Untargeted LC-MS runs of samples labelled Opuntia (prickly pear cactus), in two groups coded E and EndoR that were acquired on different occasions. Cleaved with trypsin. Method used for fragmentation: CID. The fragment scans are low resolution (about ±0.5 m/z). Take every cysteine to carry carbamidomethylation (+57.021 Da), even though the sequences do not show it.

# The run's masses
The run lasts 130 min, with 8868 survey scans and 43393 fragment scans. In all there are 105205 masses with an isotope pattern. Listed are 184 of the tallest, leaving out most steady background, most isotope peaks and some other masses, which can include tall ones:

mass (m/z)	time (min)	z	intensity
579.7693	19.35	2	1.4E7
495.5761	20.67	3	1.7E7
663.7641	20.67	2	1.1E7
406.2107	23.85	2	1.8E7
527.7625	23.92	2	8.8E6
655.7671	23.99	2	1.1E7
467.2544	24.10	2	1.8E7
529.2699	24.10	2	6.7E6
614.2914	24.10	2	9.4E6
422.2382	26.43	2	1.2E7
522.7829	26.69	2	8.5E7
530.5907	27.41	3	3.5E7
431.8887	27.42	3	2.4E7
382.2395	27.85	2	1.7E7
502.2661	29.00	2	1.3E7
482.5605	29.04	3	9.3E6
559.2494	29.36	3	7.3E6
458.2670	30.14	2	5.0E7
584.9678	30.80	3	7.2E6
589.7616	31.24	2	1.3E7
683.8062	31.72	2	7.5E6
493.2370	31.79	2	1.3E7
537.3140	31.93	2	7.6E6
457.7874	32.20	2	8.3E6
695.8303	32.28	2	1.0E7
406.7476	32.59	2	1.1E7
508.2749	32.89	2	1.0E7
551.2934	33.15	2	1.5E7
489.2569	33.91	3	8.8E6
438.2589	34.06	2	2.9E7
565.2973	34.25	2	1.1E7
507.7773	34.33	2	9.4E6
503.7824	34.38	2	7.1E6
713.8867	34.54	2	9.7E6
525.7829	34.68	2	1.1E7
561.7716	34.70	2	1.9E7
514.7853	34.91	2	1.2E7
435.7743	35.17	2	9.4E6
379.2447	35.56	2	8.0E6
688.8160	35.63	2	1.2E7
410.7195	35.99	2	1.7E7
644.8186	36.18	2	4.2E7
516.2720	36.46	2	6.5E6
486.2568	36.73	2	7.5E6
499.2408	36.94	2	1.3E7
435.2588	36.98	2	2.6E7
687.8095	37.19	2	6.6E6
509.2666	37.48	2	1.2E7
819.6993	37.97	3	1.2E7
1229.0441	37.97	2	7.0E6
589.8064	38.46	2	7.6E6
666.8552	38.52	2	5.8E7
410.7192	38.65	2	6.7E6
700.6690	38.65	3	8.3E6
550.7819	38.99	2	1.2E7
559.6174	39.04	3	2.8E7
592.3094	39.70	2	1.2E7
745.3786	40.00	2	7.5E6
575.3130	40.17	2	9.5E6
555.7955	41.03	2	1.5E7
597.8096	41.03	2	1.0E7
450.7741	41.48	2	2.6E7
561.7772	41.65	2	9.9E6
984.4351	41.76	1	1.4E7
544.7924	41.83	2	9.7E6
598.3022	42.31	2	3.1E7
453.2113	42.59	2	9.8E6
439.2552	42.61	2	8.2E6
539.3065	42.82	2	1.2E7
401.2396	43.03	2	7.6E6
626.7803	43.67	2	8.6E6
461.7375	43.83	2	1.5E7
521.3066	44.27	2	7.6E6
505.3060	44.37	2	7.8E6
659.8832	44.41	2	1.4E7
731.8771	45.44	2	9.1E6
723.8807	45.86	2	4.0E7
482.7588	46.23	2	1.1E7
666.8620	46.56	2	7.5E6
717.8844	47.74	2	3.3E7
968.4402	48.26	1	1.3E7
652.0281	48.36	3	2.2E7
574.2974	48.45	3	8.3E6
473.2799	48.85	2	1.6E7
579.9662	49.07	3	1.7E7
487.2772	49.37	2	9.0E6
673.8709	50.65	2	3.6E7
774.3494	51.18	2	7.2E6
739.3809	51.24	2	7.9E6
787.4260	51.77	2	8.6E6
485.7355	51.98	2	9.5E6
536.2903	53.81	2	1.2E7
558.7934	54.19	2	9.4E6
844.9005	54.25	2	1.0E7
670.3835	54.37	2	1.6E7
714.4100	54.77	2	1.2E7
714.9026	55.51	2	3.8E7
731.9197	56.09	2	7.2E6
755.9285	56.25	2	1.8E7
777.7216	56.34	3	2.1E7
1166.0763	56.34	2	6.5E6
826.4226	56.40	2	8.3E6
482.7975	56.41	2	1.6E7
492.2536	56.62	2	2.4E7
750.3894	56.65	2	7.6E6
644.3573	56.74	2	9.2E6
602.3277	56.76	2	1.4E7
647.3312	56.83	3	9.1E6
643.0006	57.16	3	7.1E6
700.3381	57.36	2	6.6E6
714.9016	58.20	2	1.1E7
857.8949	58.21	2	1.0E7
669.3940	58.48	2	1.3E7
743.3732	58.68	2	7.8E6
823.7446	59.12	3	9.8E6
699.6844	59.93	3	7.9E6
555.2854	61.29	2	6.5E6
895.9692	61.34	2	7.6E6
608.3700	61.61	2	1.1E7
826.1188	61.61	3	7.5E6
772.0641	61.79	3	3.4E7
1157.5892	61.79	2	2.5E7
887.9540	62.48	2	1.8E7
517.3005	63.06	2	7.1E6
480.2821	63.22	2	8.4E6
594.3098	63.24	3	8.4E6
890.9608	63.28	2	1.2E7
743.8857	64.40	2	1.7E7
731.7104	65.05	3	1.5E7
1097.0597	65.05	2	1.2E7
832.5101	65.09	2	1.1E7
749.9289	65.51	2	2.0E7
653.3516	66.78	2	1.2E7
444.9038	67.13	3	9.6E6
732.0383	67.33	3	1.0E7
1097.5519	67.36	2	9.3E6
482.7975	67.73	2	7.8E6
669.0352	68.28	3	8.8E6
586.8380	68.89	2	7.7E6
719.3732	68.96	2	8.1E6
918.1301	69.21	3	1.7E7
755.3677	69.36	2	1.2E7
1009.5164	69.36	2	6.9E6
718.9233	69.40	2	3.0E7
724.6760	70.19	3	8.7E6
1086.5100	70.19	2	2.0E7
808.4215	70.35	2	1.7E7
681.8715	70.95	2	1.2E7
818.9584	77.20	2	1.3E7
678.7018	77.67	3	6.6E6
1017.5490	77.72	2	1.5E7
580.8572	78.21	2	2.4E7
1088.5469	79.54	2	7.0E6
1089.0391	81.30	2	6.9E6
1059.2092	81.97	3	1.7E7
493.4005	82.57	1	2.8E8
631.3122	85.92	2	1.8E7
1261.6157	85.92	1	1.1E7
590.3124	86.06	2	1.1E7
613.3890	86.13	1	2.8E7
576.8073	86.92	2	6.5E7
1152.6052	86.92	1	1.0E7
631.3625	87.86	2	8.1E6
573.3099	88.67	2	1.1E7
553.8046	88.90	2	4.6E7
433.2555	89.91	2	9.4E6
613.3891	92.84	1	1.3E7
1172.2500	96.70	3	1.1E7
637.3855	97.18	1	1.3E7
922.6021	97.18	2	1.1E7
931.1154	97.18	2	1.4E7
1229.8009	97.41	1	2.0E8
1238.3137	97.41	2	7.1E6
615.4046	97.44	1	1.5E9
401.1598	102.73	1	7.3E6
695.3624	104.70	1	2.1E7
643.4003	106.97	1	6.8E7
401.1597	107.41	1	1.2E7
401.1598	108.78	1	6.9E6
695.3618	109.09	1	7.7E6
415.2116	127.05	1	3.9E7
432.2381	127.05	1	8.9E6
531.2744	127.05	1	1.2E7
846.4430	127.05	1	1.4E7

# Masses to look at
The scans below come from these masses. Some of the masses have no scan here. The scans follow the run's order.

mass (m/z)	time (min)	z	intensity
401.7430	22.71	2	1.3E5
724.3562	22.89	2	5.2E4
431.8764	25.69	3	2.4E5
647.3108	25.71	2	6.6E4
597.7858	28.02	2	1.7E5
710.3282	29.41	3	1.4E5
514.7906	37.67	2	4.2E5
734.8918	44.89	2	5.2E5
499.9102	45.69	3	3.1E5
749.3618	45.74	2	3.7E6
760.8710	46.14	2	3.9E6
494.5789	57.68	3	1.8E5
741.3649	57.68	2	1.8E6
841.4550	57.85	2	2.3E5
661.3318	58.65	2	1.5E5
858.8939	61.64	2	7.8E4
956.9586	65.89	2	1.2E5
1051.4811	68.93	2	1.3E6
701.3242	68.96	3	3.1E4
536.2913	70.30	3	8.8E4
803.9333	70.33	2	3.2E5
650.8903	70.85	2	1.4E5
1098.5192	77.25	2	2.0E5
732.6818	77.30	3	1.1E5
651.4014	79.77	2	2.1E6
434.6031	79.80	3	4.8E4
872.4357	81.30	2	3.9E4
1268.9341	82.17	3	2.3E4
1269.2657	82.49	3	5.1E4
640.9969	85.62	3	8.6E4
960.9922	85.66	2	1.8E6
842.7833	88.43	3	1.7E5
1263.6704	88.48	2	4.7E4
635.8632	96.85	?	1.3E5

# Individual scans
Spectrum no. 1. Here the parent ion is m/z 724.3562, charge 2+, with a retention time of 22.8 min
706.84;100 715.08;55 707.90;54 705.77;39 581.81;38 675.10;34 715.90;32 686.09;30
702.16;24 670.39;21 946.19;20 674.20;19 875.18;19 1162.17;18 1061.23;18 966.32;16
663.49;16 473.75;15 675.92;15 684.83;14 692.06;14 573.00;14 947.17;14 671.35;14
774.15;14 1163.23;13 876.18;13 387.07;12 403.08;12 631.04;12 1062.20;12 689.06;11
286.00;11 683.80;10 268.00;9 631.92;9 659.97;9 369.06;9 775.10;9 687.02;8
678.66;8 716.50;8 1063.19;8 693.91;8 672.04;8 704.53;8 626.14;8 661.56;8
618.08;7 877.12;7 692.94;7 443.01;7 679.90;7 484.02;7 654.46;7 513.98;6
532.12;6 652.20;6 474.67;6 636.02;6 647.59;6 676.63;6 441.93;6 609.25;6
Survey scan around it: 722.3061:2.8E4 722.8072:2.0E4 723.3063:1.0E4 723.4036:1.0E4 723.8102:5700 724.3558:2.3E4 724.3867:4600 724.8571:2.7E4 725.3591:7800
Fragment assignments: 403.08 y4, 532.12 y5, 774.15 y7, 875.18 y8, 946.19 y9, 473.75 y9(2+), 1061.23 y10, 581.81 y11(2+), 631.04 y12(2+), 675.10 y13(2+), 286.00 b3, 387.07 b4, 573.00 b6, 674.20 b7, 513.98 y5-18, 484.02 b5-18, 715.08 precursor-18(2+), 775.10 y7 iso1, 876.18 y8 iso1, 947.17 y9 iso1, 1062.20 y10 iso1
Sequence: [Acetyl]-GSVTDATNQEAGKK (firm, 99%)

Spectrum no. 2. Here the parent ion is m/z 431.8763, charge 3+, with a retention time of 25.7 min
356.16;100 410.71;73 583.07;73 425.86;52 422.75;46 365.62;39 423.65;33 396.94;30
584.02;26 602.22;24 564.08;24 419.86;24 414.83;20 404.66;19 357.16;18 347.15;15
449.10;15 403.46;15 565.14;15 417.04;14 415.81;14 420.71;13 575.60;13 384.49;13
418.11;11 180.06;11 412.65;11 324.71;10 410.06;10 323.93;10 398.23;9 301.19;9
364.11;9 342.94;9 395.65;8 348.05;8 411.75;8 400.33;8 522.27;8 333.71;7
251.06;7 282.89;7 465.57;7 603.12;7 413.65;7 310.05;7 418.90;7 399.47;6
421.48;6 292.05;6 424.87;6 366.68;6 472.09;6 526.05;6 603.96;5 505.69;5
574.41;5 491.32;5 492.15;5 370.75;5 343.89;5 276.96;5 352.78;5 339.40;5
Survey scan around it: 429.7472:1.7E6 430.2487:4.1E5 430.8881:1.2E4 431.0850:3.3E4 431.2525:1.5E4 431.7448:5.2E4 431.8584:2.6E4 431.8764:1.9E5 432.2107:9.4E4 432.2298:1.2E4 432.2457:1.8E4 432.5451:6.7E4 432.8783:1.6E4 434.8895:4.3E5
Fragment assignments: 310.05 y2, 396.94 y3, 526.05 y4, 583.07 y5, 365.62 y6(2+), 465.57 y8(2+), 251.06 b2, 364.11 b3, 564.08 b5, 356.16 b6(2+), 384.49 b7(2+), 449.10 b8(2+), 417.04 b4-18, 425.86 precursor-18(3+), 584.02 y5 iso1
Sequence: IHIAEM[Oxidation]GESYK (firm, 99%)

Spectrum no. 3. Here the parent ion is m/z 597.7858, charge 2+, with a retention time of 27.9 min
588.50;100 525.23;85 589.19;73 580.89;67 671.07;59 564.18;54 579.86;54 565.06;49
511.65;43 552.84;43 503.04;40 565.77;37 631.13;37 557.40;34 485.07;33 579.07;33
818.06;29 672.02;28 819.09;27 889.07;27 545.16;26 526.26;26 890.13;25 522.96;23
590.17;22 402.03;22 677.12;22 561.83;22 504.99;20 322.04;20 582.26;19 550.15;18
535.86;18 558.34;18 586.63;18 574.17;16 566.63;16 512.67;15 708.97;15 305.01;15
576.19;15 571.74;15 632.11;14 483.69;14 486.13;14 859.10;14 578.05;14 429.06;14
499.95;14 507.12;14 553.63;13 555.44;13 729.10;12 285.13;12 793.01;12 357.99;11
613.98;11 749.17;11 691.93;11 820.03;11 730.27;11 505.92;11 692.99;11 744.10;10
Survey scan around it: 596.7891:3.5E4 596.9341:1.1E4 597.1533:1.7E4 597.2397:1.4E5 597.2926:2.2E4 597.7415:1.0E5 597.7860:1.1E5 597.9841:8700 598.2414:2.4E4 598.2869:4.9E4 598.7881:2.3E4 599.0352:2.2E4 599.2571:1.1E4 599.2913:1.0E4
Fragment assignments: 402.03 y4, 503.04 y5, 631.13 y6, 744.10 y7, 859.10 y8, 511.65 y9(2+), 564.18 b5, 588.50 precursor-18(2+), 632.11 y6 iso1
Sequence: GDYDIQTGPTK (firm, 98%)

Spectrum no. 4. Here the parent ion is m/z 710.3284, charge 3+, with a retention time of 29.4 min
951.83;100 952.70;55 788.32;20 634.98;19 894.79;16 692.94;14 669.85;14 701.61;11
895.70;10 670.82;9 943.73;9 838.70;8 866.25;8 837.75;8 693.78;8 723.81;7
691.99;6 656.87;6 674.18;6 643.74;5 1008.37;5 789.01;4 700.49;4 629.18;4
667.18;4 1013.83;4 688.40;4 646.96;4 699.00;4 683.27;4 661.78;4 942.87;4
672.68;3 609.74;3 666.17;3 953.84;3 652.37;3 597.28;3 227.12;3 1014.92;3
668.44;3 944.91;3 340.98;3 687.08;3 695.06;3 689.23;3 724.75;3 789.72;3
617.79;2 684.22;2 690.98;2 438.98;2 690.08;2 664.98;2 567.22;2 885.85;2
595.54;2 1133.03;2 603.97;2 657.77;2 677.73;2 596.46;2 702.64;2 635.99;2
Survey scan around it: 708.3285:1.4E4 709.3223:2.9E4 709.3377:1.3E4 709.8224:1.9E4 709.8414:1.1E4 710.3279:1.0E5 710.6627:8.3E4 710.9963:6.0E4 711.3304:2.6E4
Fragment assignments: 723.81 y13(2+), 788.32 y14(2+), 894.79 y17(2+), 951.83 y18(2+), 227.12 b2, 683.27 b7, 943.73 y18-17(2+), 634.98 y12-18(2+) or y18(3+)
Sequence: IINGGVECGGNGPDDRVEDR (firm, 99%)

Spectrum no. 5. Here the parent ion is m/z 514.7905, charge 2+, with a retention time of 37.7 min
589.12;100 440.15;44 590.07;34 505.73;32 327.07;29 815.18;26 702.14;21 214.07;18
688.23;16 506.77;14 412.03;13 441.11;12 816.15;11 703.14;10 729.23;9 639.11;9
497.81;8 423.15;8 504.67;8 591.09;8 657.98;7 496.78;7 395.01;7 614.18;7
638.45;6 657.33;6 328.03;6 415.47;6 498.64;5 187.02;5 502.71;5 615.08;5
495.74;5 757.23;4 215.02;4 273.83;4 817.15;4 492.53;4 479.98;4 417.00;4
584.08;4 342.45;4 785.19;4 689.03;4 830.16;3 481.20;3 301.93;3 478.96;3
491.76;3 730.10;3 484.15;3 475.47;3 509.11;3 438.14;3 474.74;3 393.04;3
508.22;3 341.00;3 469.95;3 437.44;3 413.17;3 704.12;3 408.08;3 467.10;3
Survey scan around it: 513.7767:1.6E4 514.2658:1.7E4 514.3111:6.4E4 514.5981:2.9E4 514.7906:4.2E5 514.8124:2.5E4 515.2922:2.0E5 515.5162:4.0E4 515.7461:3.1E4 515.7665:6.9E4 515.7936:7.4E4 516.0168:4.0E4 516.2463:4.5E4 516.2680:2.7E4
Fragment assignments: 589.12 y5, 702.14 y6, 815.18 y7, 214.07 b2, 327.07 b3, 440.15 b4, 423.15 b4-17, 505.73 precursor-18(2+), 441.11 b4 iso1, 590.07 y5 iso1, 703.14 y6 iso1, 816.15 y7 iso1
Sequence: VNLLPTSER (firm, 99%)

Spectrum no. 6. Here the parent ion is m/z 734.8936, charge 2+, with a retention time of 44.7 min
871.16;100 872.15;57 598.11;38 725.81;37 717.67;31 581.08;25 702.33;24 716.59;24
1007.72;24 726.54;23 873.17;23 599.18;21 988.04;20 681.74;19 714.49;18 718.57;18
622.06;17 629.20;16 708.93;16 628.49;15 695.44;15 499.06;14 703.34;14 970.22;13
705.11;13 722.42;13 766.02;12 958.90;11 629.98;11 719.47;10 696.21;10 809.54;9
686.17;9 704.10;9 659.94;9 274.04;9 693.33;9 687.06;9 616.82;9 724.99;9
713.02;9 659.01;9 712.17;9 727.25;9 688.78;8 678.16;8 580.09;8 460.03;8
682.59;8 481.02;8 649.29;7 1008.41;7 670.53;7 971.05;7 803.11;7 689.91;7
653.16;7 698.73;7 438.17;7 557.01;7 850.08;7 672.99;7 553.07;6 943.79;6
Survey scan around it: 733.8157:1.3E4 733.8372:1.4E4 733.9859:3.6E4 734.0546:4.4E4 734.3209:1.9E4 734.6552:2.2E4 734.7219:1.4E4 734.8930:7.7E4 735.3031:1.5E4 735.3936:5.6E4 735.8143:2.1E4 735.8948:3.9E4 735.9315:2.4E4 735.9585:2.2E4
Fragment assignments: 274.04 y2, 460.03 y4, 871.16 y8, 970.22 y9, 499.06 b5, 598.11 b6, 481.02 b5-18, 580.09 b6-18, 581.08 b6-17, 678.16 b7-17 or y13(2+), 725.81 precursor-18(2+), 872.15 y8 iso1, 971.05 y9 iso1
Sequence: IVNGDVPSNLADVR (firm, 99%)

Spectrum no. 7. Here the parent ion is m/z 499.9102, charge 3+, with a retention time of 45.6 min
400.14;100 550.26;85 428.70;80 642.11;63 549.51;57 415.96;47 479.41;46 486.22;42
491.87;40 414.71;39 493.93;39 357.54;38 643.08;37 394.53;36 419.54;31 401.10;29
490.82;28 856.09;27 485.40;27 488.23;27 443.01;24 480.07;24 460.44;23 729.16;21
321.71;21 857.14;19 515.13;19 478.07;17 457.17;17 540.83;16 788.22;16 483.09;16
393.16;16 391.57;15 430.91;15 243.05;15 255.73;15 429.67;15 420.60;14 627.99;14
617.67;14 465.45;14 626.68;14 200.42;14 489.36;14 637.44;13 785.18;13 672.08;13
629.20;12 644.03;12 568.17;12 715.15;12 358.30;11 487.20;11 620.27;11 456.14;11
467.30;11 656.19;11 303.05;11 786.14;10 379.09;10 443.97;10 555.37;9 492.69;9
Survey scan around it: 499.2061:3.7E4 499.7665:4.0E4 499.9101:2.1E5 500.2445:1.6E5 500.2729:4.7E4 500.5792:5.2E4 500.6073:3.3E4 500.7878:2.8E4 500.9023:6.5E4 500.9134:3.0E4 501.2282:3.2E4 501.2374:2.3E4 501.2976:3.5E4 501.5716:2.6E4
Fragment assignments: 303.05 y3, 400.14 y4, 642.11 y7, 321.71 y7(2+), 656.19 b5, 428.70 b7(2+), 457.17 b8(2+), 549.51 b10(2+), 568.17 y6-17, 419.54 b7-18(2+), 486.22 b9(2+) or y10-18(2+), 493.93 precursor-18(3+), 401.10 y4 iso1
Sequence: VFFDM[Oxidation]TVGGQPAGR (good, 90%)

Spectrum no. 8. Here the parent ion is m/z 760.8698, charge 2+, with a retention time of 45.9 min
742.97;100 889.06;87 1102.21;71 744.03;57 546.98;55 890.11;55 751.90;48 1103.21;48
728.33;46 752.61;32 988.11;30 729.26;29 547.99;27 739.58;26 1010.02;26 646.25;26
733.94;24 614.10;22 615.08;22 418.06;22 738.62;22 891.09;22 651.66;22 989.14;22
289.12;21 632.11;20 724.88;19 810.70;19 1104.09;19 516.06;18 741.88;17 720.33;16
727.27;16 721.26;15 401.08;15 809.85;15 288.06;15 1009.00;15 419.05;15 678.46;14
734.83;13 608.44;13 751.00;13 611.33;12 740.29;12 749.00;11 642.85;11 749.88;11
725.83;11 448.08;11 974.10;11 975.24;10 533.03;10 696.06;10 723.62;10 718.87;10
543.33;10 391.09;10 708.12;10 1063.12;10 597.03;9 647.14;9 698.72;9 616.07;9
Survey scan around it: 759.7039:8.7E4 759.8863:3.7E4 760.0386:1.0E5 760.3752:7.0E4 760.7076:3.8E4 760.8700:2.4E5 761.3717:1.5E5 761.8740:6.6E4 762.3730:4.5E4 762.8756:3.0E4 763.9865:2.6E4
Fragment assignments: 418.06 y3, 546.98 y4, 646.25 y5, 889.06 y7, 988.11 y8, 1102.21 y9, 651.66 y11(2+), 533.03 b5, 632.11 b6, 974.10 b9, 516.06 b5-17, 614.10 b6-18, 751.90 precursor-18(2+), 752.61 precursor-17(2+), 547.99 y4 iso1, 647.14 y5 iso1, 890.11 y7 iso1, 989.14 y8 iso1
Sequence: FASINVENVEENR (firm, 99%)

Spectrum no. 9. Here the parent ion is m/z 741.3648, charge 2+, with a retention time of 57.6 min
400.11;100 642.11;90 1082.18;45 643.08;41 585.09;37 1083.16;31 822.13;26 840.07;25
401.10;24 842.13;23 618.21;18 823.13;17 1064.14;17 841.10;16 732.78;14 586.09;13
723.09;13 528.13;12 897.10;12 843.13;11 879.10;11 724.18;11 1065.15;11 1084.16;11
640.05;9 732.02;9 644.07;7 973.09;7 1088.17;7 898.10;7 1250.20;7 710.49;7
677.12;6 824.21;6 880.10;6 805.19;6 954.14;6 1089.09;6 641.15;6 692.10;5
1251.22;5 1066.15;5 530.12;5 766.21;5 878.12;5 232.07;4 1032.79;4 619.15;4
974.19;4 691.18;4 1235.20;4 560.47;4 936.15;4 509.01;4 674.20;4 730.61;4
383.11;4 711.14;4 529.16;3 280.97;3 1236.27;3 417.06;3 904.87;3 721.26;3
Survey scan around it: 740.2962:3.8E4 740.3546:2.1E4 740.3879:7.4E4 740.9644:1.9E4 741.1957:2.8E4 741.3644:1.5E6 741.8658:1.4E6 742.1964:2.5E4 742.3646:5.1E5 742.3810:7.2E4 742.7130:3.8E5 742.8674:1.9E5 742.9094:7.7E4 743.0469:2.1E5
Against scan 7, this peptide measures about 15.99 Da lighter. Shared peaks include that scan's y4 and y7. Shifted by that mass: that scan's b5 to 640.05.
Fragment assignments: 232.07 y2, 400.11 y4, 528.13 y5, 585.09 y6, 642.11 y7, 842.13 y9, 1088.17 y11, 618.21 y12(2+), 509.01 b4, 640.05 b5, 840.07 b7, 897.10 b8, 954.14 b9, 1082.18 b10, 1250.20 b12, 383.11 y4-17, 723.09 b6-18, 822.13 b7-18, 879.10 b8-18, 936.15 b9-18, 1064.14 b10-18, 732.02 precursor-18(2+), 401.10 y4 iso1, 529.16 y5 iso1, 586.09 y6 iso1, 643.08 y7 iso1, 823.13 b7-18 iso1, 841.10 b7 iso1, 843.13 y9 iso1, 880.10 b8-18 iso1, 898.10 b8 iso1, 1065.15 b10-18 iso1, 1083.16 b10 iso1, 1089.09 y11 iso1, 1251.22 b12 iso1
Sequence: VFFDMTVGGQPAGR (firm, 99%)

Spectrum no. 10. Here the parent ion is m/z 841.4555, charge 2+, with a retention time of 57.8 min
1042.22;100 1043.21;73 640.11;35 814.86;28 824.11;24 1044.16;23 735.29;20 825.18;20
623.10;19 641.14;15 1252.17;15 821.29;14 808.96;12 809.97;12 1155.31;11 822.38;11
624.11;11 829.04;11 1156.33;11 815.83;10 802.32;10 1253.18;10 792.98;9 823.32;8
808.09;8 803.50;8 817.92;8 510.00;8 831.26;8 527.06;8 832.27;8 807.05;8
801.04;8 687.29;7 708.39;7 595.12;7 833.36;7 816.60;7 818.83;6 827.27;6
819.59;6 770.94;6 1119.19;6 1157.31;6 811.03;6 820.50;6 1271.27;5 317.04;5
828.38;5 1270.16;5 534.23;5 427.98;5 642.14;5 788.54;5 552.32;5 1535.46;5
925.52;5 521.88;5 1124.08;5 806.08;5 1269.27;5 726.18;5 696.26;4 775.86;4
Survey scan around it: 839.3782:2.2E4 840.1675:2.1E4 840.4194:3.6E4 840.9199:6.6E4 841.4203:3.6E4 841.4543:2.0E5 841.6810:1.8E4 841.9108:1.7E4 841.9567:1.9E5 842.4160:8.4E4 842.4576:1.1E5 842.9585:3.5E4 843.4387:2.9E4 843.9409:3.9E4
Fragment assignments: 317.04 y3, 687.29 y6, 1042.22 y9, 1155.31 y10, 1269.27 y11, 735.29 y13(2+), 527.06 b5, 640.11 b6, 1535.46 b14, 427.98 y4-17, 510.00 b5-17, 623.10 b6-17, 641.14 b6 iso1, 1043.21 y9 iso1
Sequence: VIAENLPEEEIQGLK (firm, 99%)

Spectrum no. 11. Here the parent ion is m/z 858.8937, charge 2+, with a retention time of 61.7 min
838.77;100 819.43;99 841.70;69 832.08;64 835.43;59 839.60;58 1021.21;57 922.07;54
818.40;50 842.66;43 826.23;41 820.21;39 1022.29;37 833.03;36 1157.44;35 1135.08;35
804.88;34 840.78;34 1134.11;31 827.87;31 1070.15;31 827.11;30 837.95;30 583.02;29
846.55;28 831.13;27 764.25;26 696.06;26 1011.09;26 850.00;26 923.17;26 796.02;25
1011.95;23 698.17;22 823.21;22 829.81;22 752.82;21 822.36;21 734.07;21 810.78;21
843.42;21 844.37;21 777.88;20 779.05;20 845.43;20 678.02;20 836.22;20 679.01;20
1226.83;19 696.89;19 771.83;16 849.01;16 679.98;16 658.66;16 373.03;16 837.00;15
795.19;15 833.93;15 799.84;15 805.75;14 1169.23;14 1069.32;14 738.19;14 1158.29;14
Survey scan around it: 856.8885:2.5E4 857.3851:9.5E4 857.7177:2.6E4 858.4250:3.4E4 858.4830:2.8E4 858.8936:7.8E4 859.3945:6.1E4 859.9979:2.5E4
Fragment assignments: 373.03 y3, 764.25 y6, 835.43 y7, 922.07 y8, 1021.21 y9, 1134.11 y10, 583.02 b5, 696.06 b6, 795.19 b7, 678.02 b6-18, 850.00 precursor-18(2+), 923.17 y8 iso1, 1022.29 y9 iso1
Sequence: SYM[Oxidation]NAIVSAFEDPEK (firm, 99%)

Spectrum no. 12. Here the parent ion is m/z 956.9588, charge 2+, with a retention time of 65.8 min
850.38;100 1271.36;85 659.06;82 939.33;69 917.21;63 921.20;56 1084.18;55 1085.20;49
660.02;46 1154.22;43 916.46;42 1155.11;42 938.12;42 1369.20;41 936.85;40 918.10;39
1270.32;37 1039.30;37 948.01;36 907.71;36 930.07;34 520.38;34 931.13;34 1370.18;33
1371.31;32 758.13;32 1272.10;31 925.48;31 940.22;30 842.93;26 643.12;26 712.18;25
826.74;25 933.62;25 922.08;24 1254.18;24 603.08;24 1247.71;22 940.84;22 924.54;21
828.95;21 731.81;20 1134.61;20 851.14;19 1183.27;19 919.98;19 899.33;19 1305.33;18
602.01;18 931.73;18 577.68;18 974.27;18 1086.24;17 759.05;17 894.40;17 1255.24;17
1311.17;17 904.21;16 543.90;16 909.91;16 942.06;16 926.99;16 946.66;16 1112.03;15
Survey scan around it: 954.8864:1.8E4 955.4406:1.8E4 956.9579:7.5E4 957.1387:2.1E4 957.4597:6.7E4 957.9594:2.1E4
Fragment assignments: 602.01 y5, 659.06 y6, 758.13 y7, 921.20 y8, 1084.18 y9, 1183.27 y10, 1270.32 y11, 1369.20 y12, 899.33 y18(2+), 543.90 b7, 643.12 b8, 828.95 b10, 1254.18 b13, 1311.17 b14, 904.21 y8-17, 712.18 b9-18, 974.27 b11-18, 948.01 precursor-18(2+), 660.02 y6 iso1, 759.05 y7 iso1, 922.08 y8 iso1, 1255.24 b13 iso1, 1370.18 y12 iso1
Sequence: DGASGGVVSVYYVGPDGWK (firm, 99%)

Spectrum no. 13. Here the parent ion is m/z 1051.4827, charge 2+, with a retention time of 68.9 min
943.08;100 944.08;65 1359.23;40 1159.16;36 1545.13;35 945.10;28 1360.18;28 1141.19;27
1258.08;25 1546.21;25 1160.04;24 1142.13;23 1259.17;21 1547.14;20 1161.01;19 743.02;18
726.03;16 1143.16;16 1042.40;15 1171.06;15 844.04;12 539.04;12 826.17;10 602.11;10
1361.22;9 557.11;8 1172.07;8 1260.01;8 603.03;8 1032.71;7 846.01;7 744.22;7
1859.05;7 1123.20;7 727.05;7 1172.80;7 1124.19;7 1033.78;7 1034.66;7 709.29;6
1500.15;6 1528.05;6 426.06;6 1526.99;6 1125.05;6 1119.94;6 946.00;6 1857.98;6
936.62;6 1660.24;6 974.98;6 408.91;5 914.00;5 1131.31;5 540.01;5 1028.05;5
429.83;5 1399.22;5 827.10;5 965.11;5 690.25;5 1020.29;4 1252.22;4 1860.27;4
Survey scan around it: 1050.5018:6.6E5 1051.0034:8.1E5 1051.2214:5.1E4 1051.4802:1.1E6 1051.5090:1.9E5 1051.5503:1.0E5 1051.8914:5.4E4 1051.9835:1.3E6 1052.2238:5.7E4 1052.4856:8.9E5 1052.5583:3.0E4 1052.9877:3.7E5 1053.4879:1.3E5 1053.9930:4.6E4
Fragment assignments: 429.83 y4, 602.11 y6, 846.01 y8, 943.08 y9, 1171.06 y11, 1258.08 y12, 1359.23 y13, 936.62 y17(2+), 557.11 b5, 743.02 b6, 844.04 b7, 1159.16 b10, 426.06 b4-18, 539.04 b5-18, 726.03 b6-17, 826.17 b7-18, 914.00 b8-17, 1028.05 b9-18, 1141.19 b10-18, 1131.31 a10, 1042.40 precursor-18(2+), 727.05 b6-17 iso1, 944.08 y9 iso1, 1142.13 b10-18 iso1, 1160.04 b10 iso1, 1172.07 y11 iso1, 1259.17 y12 iso1, 1360.18 y13 iso1
Sequence: DNLTLWTSDLPDEGDDAPK (firm, 99%)

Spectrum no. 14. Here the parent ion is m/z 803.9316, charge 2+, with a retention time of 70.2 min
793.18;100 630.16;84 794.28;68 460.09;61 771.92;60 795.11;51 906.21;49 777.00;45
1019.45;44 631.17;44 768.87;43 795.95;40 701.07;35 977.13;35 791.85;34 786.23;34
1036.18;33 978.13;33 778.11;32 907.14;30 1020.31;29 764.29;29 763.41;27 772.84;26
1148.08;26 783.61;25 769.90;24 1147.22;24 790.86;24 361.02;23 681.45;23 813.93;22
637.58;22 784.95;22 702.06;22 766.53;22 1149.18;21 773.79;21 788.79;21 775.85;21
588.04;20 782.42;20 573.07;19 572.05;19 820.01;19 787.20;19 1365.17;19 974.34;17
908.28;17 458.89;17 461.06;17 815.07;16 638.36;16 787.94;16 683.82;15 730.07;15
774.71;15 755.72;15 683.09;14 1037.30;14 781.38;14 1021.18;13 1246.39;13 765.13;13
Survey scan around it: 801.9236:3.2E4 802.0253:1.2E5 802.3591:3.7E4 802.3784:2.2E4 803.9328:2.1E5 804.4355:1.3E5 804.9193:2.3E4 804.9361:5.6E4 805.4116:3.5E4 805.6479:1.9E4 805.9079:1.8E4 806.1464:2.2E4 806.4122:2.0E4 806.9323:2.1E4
Fragment assignments: 361.02 y3, 460.09 y4, 573.07 y5, 630.16 y6, 793.18 y7, 906.21 y8, 1019.45 y9, 458.89 b4, 588.04 b5, 701.07 b6, 977.13 b8, 1147.22 b10, 1246.39 b11, 683.09 b6-18, 461.06 y4 iso1, 631.17 y6 iso1, 907.14 y8 iso1, 1020.31 y9 iso1
Sequence: LEDTELIYGIVVDK (firm, 99%)

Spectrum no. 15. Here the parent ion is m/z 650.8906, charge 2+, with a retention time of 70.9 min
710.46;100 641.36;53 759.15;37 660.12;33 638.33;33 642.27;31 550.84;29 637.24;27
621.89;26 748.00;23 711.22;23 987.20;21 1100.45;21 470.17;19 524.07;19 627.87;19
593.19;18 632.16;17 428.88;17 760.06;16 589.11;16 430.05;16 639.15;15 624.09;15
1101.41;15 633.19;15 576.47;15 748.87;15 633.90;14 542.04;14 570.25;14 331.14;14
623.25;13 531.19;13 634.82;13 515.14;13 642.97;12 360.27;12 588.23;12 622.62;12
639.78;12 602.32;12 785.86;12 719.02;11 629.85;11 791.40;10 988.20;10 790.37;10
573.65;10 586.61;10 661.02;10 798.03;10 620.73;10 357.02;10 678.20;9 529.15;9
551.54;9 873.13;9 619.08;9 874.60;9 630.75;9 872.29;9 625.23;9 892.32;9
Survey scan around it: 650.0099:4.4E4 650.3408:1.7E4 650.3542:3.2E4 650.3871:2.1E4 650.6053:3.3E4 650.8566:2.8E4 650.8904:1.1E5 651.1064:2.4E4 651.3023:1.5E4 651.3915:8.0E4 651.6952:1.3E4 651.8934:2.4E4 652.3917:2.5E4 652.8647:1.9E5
Fragment assignments: 331.14 y3, 531.19 y5, 660.12 y6, 759.15 y7, 872.29 y8, 987.20 y9, 1100.45 y10, 550.84 y10(2+), 428.88 b4, 542.04 b5, 524.07 b5-18, 661.02 y6 iso1, 760.06 y7 iso1, 988.20 y9 iso1, 1101.41 y10 iso1
Sequence: VTIDLVETVLAK (firm, 99%)

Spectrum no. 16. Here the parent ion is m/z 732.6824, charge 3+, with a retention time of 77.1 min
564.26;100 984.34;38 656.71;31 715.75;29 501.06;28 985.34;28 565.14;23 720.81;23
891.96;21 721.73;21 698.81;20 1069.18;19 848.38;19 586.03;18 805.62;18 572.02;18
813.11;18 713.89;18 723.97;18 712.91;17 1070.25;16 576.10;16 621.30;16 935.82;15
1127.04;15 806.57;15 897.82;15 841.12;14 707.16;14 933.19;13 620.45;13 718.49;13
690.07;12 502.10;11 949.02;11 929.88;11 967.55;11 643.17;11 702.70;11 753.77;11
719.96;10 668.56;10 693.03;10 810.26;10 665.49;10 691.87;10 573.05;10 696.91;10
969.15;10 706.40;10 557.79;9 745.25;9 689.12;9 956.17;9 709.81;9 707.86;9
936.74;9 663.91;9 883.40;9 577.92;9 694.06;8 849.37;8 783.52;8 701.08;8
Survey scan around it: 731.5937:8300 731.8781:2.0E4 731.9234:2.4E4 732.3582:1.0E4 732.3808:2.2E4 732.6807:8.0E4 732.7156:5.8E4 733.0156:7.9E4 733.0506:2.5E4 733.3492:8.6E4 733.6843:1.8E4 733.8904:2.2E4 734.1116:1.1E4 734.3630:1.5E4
Fragment assignments: 501.06 y3, 572.02 y4, 643.17 y5, 564.26 y9(2+), 713.89 y11(2+), 805.62 y13(2+), 935.82 y15(2+), 984.34 y16(2+), 586.03 b5, 956.17 b8, 848.38 b15(2+), 929.88 b16(2+), 502.10 y3 iso1
Sequence: DLPPYPSWLPEEEAAYYR (firm, 99%)

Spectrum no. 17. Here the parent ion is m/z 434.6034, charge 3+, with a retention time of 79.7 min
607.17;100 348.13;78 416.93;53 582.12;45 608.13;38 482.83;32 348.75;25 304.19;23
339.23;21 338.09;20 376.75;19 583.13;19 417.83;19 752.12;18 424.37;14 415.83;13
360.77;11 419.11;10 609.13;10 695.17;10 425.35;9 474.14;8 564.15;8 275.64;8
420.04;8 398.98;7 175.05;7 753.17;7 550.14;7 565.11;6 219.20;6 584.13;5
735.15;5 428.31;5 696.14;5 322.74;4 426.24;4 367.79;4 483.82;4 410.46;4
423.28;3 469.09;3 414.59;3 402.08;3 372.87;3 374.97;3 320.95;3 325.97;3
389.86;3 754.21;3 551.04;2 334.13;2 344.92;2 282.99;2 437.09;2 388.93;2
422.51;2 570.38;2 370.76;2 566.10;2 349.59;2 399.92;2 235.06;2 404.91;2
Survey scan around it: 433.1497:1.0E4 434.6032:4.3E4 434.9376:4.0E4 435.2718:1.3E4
Fragment assignments: 175.05 y1, 437.09 y3, 550.14 y4, 607.17 y5, 304.19 y5(2+), 360.77 y6(2+), 416.93 y7(2+), 474.14 y8(2+), 469.09 b4, 582.12 b5, 695.17 b6, 348.13 b6(2+), 752.12 b7, 376.75 b7(2+), 482.83 b9(2+), 419.11 y3-18, 339.23 b6-18(2+), 424.37 b8-18(2+), 338.09 y2 or b3-17, 564.15 b10(2+) or b5-18, 551.04 y4 iso1, 583.13 b5 iso1, 608.13 y5 iso1, 696.14 b6 iso1, 753.17 b7 iso1
Sequence: QLLNILGIVYR (good, 95%)

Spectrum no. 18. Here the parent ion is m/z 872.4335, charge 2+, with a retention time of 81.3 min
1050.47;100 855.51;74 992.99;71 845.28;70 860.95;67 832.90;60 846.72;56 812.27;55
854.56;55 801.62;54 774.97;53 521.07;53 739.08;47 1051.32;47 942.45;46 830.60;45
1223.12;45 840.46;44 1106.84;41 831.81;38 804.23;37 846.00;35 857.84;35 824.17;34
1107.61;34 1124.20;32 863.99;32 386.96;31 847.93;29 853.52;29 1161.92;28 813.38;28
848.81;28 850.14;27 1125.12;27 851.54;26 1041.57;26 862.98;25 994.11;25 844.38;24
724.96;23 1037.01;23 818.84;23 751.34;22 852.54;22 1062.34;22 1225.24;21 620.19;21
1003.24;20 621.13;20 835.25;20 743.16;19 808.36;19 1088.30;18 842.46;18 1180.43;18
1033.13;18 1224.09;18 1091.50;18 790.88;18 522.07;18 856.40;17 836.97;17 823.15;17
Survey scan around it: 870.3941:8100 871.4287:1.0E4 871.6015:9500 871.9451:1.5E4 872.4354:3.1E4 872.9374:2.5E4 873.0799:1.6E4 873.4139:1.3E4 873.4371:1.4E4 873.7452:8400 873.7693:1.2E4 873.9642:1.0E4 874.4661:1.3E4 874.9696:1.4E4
Fragment assignments: 521.07 y5, 620.19 y6, 804.23 y8, 1062.34 y11, 1225.24 y12, 751.34 y14(2+), 1124.20 b10, 835.25 b7-18, 522.07 y5 iso1, 1125.12 b10 iso1
Sequence: [Acetyl]-SIFEYNGSALVAM[Oxidation]VGK (firm, 99%)

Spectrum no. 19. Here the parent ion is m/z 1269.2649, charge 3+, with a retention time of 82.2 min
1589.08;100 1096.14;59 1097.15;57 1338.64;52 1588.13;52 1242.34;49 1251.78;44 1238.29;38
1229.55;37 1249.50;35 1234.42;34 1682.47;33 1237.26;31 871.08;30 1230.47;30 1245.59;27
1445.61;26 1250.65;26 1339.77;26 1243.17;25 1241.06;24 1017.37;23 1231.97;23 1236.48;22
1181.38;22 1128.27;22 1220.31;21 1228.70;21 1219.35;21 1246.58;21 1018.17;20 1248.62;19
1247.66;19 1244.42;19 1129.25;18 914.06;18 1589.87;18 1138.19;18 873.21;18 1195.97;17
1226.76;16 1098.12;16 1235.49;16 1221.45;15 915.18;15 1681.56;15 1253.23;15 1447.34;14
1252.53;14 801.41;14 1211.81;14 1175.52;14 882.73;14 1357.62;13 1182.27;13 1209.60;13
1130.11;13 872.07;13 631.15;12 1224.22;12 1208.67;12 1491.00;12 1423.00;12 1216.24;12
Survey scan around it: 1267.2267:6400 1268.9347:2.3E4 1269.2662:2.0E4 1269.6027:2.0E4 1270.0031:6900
Fragment assignments: 871.08 y7, 1017.37 y17(2+), 1195.97 y20(2+), 1224.22 y21(2+), 1252.53 y22(2+), 1338.64 y24(2+), 1445.61 y26(2+), 801.41 b8, 1357.62 b14, 872.07 y7 iso1
Sequence: SDPAAPVYITIGDGGNLEGLVYEM[Oxidation]TQPQPDYSAYR via the M+2 peak (good, 90%)

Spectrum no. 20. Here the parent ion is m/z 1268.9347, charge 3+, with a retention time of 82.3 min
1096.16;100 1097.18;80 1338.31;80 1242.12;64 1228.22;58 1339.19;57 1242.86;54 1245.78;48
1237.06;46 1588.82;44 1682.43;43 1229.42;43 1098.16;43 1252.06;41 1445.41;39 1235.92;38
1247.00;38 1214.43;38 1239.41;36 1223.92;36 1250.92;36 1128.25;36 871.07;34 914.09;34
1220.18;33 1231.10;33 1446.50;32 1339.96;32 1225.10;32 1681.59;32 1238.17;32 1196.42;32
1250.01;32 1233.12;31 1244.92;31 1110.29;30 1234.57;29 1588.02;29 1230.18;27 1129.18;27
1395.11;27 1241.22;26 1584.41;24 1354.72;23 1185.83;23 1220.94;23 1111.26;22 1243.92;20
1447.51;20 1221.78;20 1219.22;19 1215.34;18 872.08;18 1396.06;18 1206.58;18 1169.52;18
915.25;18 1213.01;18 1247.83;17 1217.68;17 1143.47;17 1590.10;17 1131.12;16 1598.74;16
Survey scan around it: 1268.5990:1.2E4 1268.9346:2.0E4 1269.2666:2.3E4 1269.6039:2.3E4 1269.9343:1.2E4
Fragment assignments: 871.07 y7, 1096.16 y9, 1223.92 y21(2+), 1338.31 y24(2+), 1395.11 y25(2+), 1445.41 y26(2+), 1681.59 y30(2+), 1128.25 b11, 1354.72 b26(2+), 1584.41 y13-17, 914.09 b9 or b19(2+), 872.08 y7 iso1, 1097.18 y9 iso1, 1129.18 b11 iso1
Sequence: SDPAAPVYITIGDGGNLEGLVYEM[Oxidation]TQPQPDYSAYR via the M+1 peak (tentative, 45%)

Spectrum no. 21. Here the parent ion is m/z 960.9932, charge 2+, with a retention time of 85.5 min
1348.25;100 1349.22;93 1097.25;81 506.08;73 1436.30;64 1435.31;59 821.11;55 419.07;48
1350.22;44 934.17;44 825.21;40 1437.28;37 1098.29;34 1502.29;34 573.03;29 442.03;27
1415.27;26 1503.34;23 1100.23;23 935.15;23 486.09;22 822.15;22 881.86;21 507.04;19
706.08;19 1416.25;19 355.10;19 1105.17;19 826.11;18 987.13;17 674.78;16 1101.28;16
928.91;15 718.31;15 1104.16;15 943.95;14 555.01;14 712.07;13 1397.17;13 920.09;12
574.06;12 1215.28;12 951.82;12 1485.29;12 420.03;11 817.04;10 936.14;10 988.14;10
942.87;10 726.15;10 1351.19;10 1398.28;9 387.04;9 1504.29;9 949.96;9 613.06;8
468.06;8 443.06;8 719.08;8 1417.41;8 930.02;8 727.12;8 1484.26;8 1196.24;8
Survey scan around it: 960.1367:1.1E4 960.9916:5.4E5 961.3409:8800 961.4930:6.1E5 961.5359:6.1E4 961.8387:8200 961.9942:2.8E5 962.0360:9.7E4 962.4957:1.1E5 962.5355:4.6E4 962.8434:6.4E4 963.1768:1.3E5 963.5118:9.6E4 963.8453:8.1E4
Fragment assignments: 419.07 y3, 506.08 y4, 706.08 y6, 821.11 y7, 934.17 y8, 1104.16 y10, 1348.25 y12, 674.78 y12(2+), 1435.31 y13, 718.31 y13(2+), 825.21 y15(2+), 881.86 y16(2+), 387.04 b4, 486.09 b5, 573.03 b6, 817.04 b8, 987.13 b10, 1100.23 b11, 1215.28 b12, 1502.29 b15, 468.06 b5-18, 555.01 b6-18, 1484.26 b15-18, 951.82 precursor-18(2+), 420.03 y3 iso1, 507.04 y4 iso1, 574.06 b6 iso1, 822.15 y7 iso1, 935.15 y8 iso1, 988.14 b10 iso1, 1101.28 b11 iso1, 1349.22 y12 iso1, 1436.30 y13 iso1, 1503.34 b15 iso1
Sequence: SALDVSPFGLIDSLSPM[Oxidation]R (firm, 99%)

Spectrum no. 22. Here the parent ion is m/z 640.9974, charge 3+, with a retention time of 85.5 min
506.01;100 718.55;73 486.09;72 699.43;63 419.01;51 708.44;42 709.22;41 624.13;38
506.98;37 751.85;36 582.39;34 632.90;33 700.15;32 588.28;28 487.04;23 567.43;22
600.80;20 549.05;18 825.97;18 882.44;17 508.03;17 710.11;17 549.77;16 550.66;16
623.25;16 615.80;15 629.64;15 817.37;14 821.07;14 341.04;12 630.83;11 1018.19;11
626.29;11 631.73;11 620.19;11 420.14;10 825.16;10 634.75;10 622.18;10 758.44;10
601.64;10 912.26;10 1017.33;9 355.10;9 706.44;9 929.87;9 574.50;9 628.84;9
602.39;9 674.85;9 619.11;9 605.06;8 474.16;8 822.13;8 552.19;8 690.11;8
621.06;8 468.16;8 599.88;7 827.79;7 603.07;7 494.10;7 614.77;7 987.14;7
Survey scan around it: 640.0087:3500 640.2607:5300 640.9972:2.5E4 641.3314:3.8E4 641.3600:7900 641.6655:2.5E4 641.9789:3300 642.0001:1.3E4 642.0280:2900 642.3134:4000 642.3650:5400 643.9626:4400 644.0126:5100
The same neutral mass as scan 21, in a different charge state and at about the same time. Shared peaks include that scan's b8, b10, y3, y4, y7, y12(2+), y13(2+) and y15(2+).
Fragment assignments: 419.01 y3, 506.01 y4, 619.11 y5, 821.07 y7, 626.29 y11(2+), 674.85 y12(2+), 718.55 y13(2+), 825.16 y15(2+), 486.09 b5, 817.37 b8, 987.14 b10, 494.10 b10(2+), 708.44 b14(2+), 751.85 b15(2+), 699.43 b14-18(2+), 420.14 y3 iso1, 487.04 b5 iso1, 506.98 y4 iso1, 822.13 y7 iso1
Sequence: SALDVSPFGLIDSLSPM[Oxidation]R (firm, 99%)

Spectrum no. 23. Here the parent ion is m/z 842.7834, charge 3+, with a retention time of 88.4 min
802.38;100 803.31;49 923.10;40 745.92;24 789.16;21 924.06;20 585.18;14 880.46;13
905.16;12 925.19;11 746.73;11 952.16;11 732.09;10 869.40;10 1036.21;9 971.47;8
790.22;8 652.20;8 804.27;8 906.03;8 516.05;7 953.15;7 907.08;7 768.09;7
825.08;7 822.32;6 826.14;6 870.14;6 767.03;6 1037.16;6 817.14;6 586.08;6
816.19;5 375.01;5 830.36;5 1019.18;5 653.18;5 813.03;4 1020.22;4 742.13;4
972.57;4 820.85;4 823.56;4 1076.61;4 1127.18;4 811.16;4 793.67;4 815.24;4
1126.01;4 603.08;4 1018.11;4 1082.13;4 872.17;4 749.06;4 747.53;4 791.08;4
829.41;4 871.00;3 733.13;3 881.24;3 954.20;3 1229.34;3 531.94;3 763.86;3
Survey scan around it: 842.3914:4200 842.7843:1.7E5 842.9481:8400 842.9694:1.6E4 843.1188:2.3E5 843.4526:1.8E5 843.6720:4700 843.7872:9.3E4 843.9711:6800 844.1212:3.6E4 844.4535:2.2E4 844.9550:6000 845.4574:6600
Fragment assignments: 375.01 y3, 585.18 y5, 732.09 y6, 789.16 y7, 952.16 y8, 745.92 y13(2+), 802.38 y14(2+), 880.46 y16(2+), 767.03 b7, 923.10 b9, 1036.21 b10, 869.40 b16(2+), 971.47 b18(2+), 749.06 b7-18, 905.16 b9-18, 586.08 y5 iso1, 733.13 y6 iso1, 790.22 y7 iso1, 906.03 b9-18 iso1, 924.06 b9 iso1, 953.15 y8 iso1, 1037.16 b10 iso1
Sequence: YSVCSAVGVLPLSLQYGFPIVEK (good, 90%)

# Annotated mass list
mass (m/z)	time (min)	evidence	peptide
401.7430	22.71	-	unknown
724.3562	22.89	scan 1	[Acetyl]-GSVTDATNQEAGKK
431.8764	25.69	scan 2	IHIAEM[Oxidation]GESYK
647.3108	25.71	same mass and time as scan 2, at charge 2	IHIAEM[Oxidation]GESYK
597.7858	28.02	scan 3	GDYDIQTGPTK
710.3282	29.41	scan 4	IINGGVECGGNGPDDRVEDR
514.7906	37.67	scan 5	VNLLPTSER
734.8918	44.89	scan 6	IVNGDVPSNLADVR
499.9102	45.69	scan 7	VFFDM[Oxidation]TVGGQPAGR
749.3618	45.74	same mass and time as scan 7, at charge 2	VFFDM[Oxidation]TVGGQPAGR
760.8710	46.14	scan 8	FASINVENVEENR
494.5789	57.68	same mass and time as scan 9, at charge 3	VFFDMTVGGQPAGR
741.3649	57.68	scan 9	VFFDMTVGGQPAGR
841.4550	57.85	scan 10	VIAENLPEEEIQGLK
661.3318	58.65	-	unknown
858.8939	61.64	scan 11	SYM[Oxidation]NAIVSAFEDPEK
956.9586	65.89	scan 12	DGASGGVVSVYYVGPDGWK
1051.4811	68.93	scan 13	DNLTLWTSDLPDEGDDAPK
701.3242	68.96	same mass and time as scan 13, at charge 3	DNLTLWTSDLPDEGDDAPK
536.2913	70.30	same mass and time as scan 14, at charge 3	LEDTELIYGIVVDK
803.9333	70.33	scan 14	LEDTELIYGIVVDK
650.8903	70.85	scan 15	VTIDLVETVLAK
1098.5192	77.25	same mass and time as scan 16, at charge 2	DLPPYPSWLPEEEAAYYR
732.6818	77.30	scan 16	DLPPYPSWLPEEEAAYYR
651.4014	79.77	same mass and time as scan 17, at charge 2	QLLNILGIVYR
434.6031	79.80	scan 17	QLLNILGIVYR
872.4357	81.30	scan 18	[Acetyl]-SIFEYNGSALVAM[Oxidation]VGK
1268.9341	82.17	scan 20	SDPAAPVYITIGDGGNLEGLVYEM[Oxidation]TQPQPDYSAYR via the M+1 peak (only a guess)
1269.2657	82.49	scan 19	SDPAAPVYITIGDGGNLEGLVYEM[Oxidation]TQPQPDYSAYR via the M+2 peak
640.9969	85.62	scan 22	SALDVSPFGLIDSLSPM[Oxidation]R
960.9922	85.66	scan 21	SALDVSPFGLIDSLSPM[Oxidation]R
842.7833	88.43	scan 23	YSVCSAVGVLPLSLQYGFPIVEK
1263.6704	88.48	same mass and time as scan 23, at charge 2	YSVCSAVGVLPLSLQYGFPIVEK
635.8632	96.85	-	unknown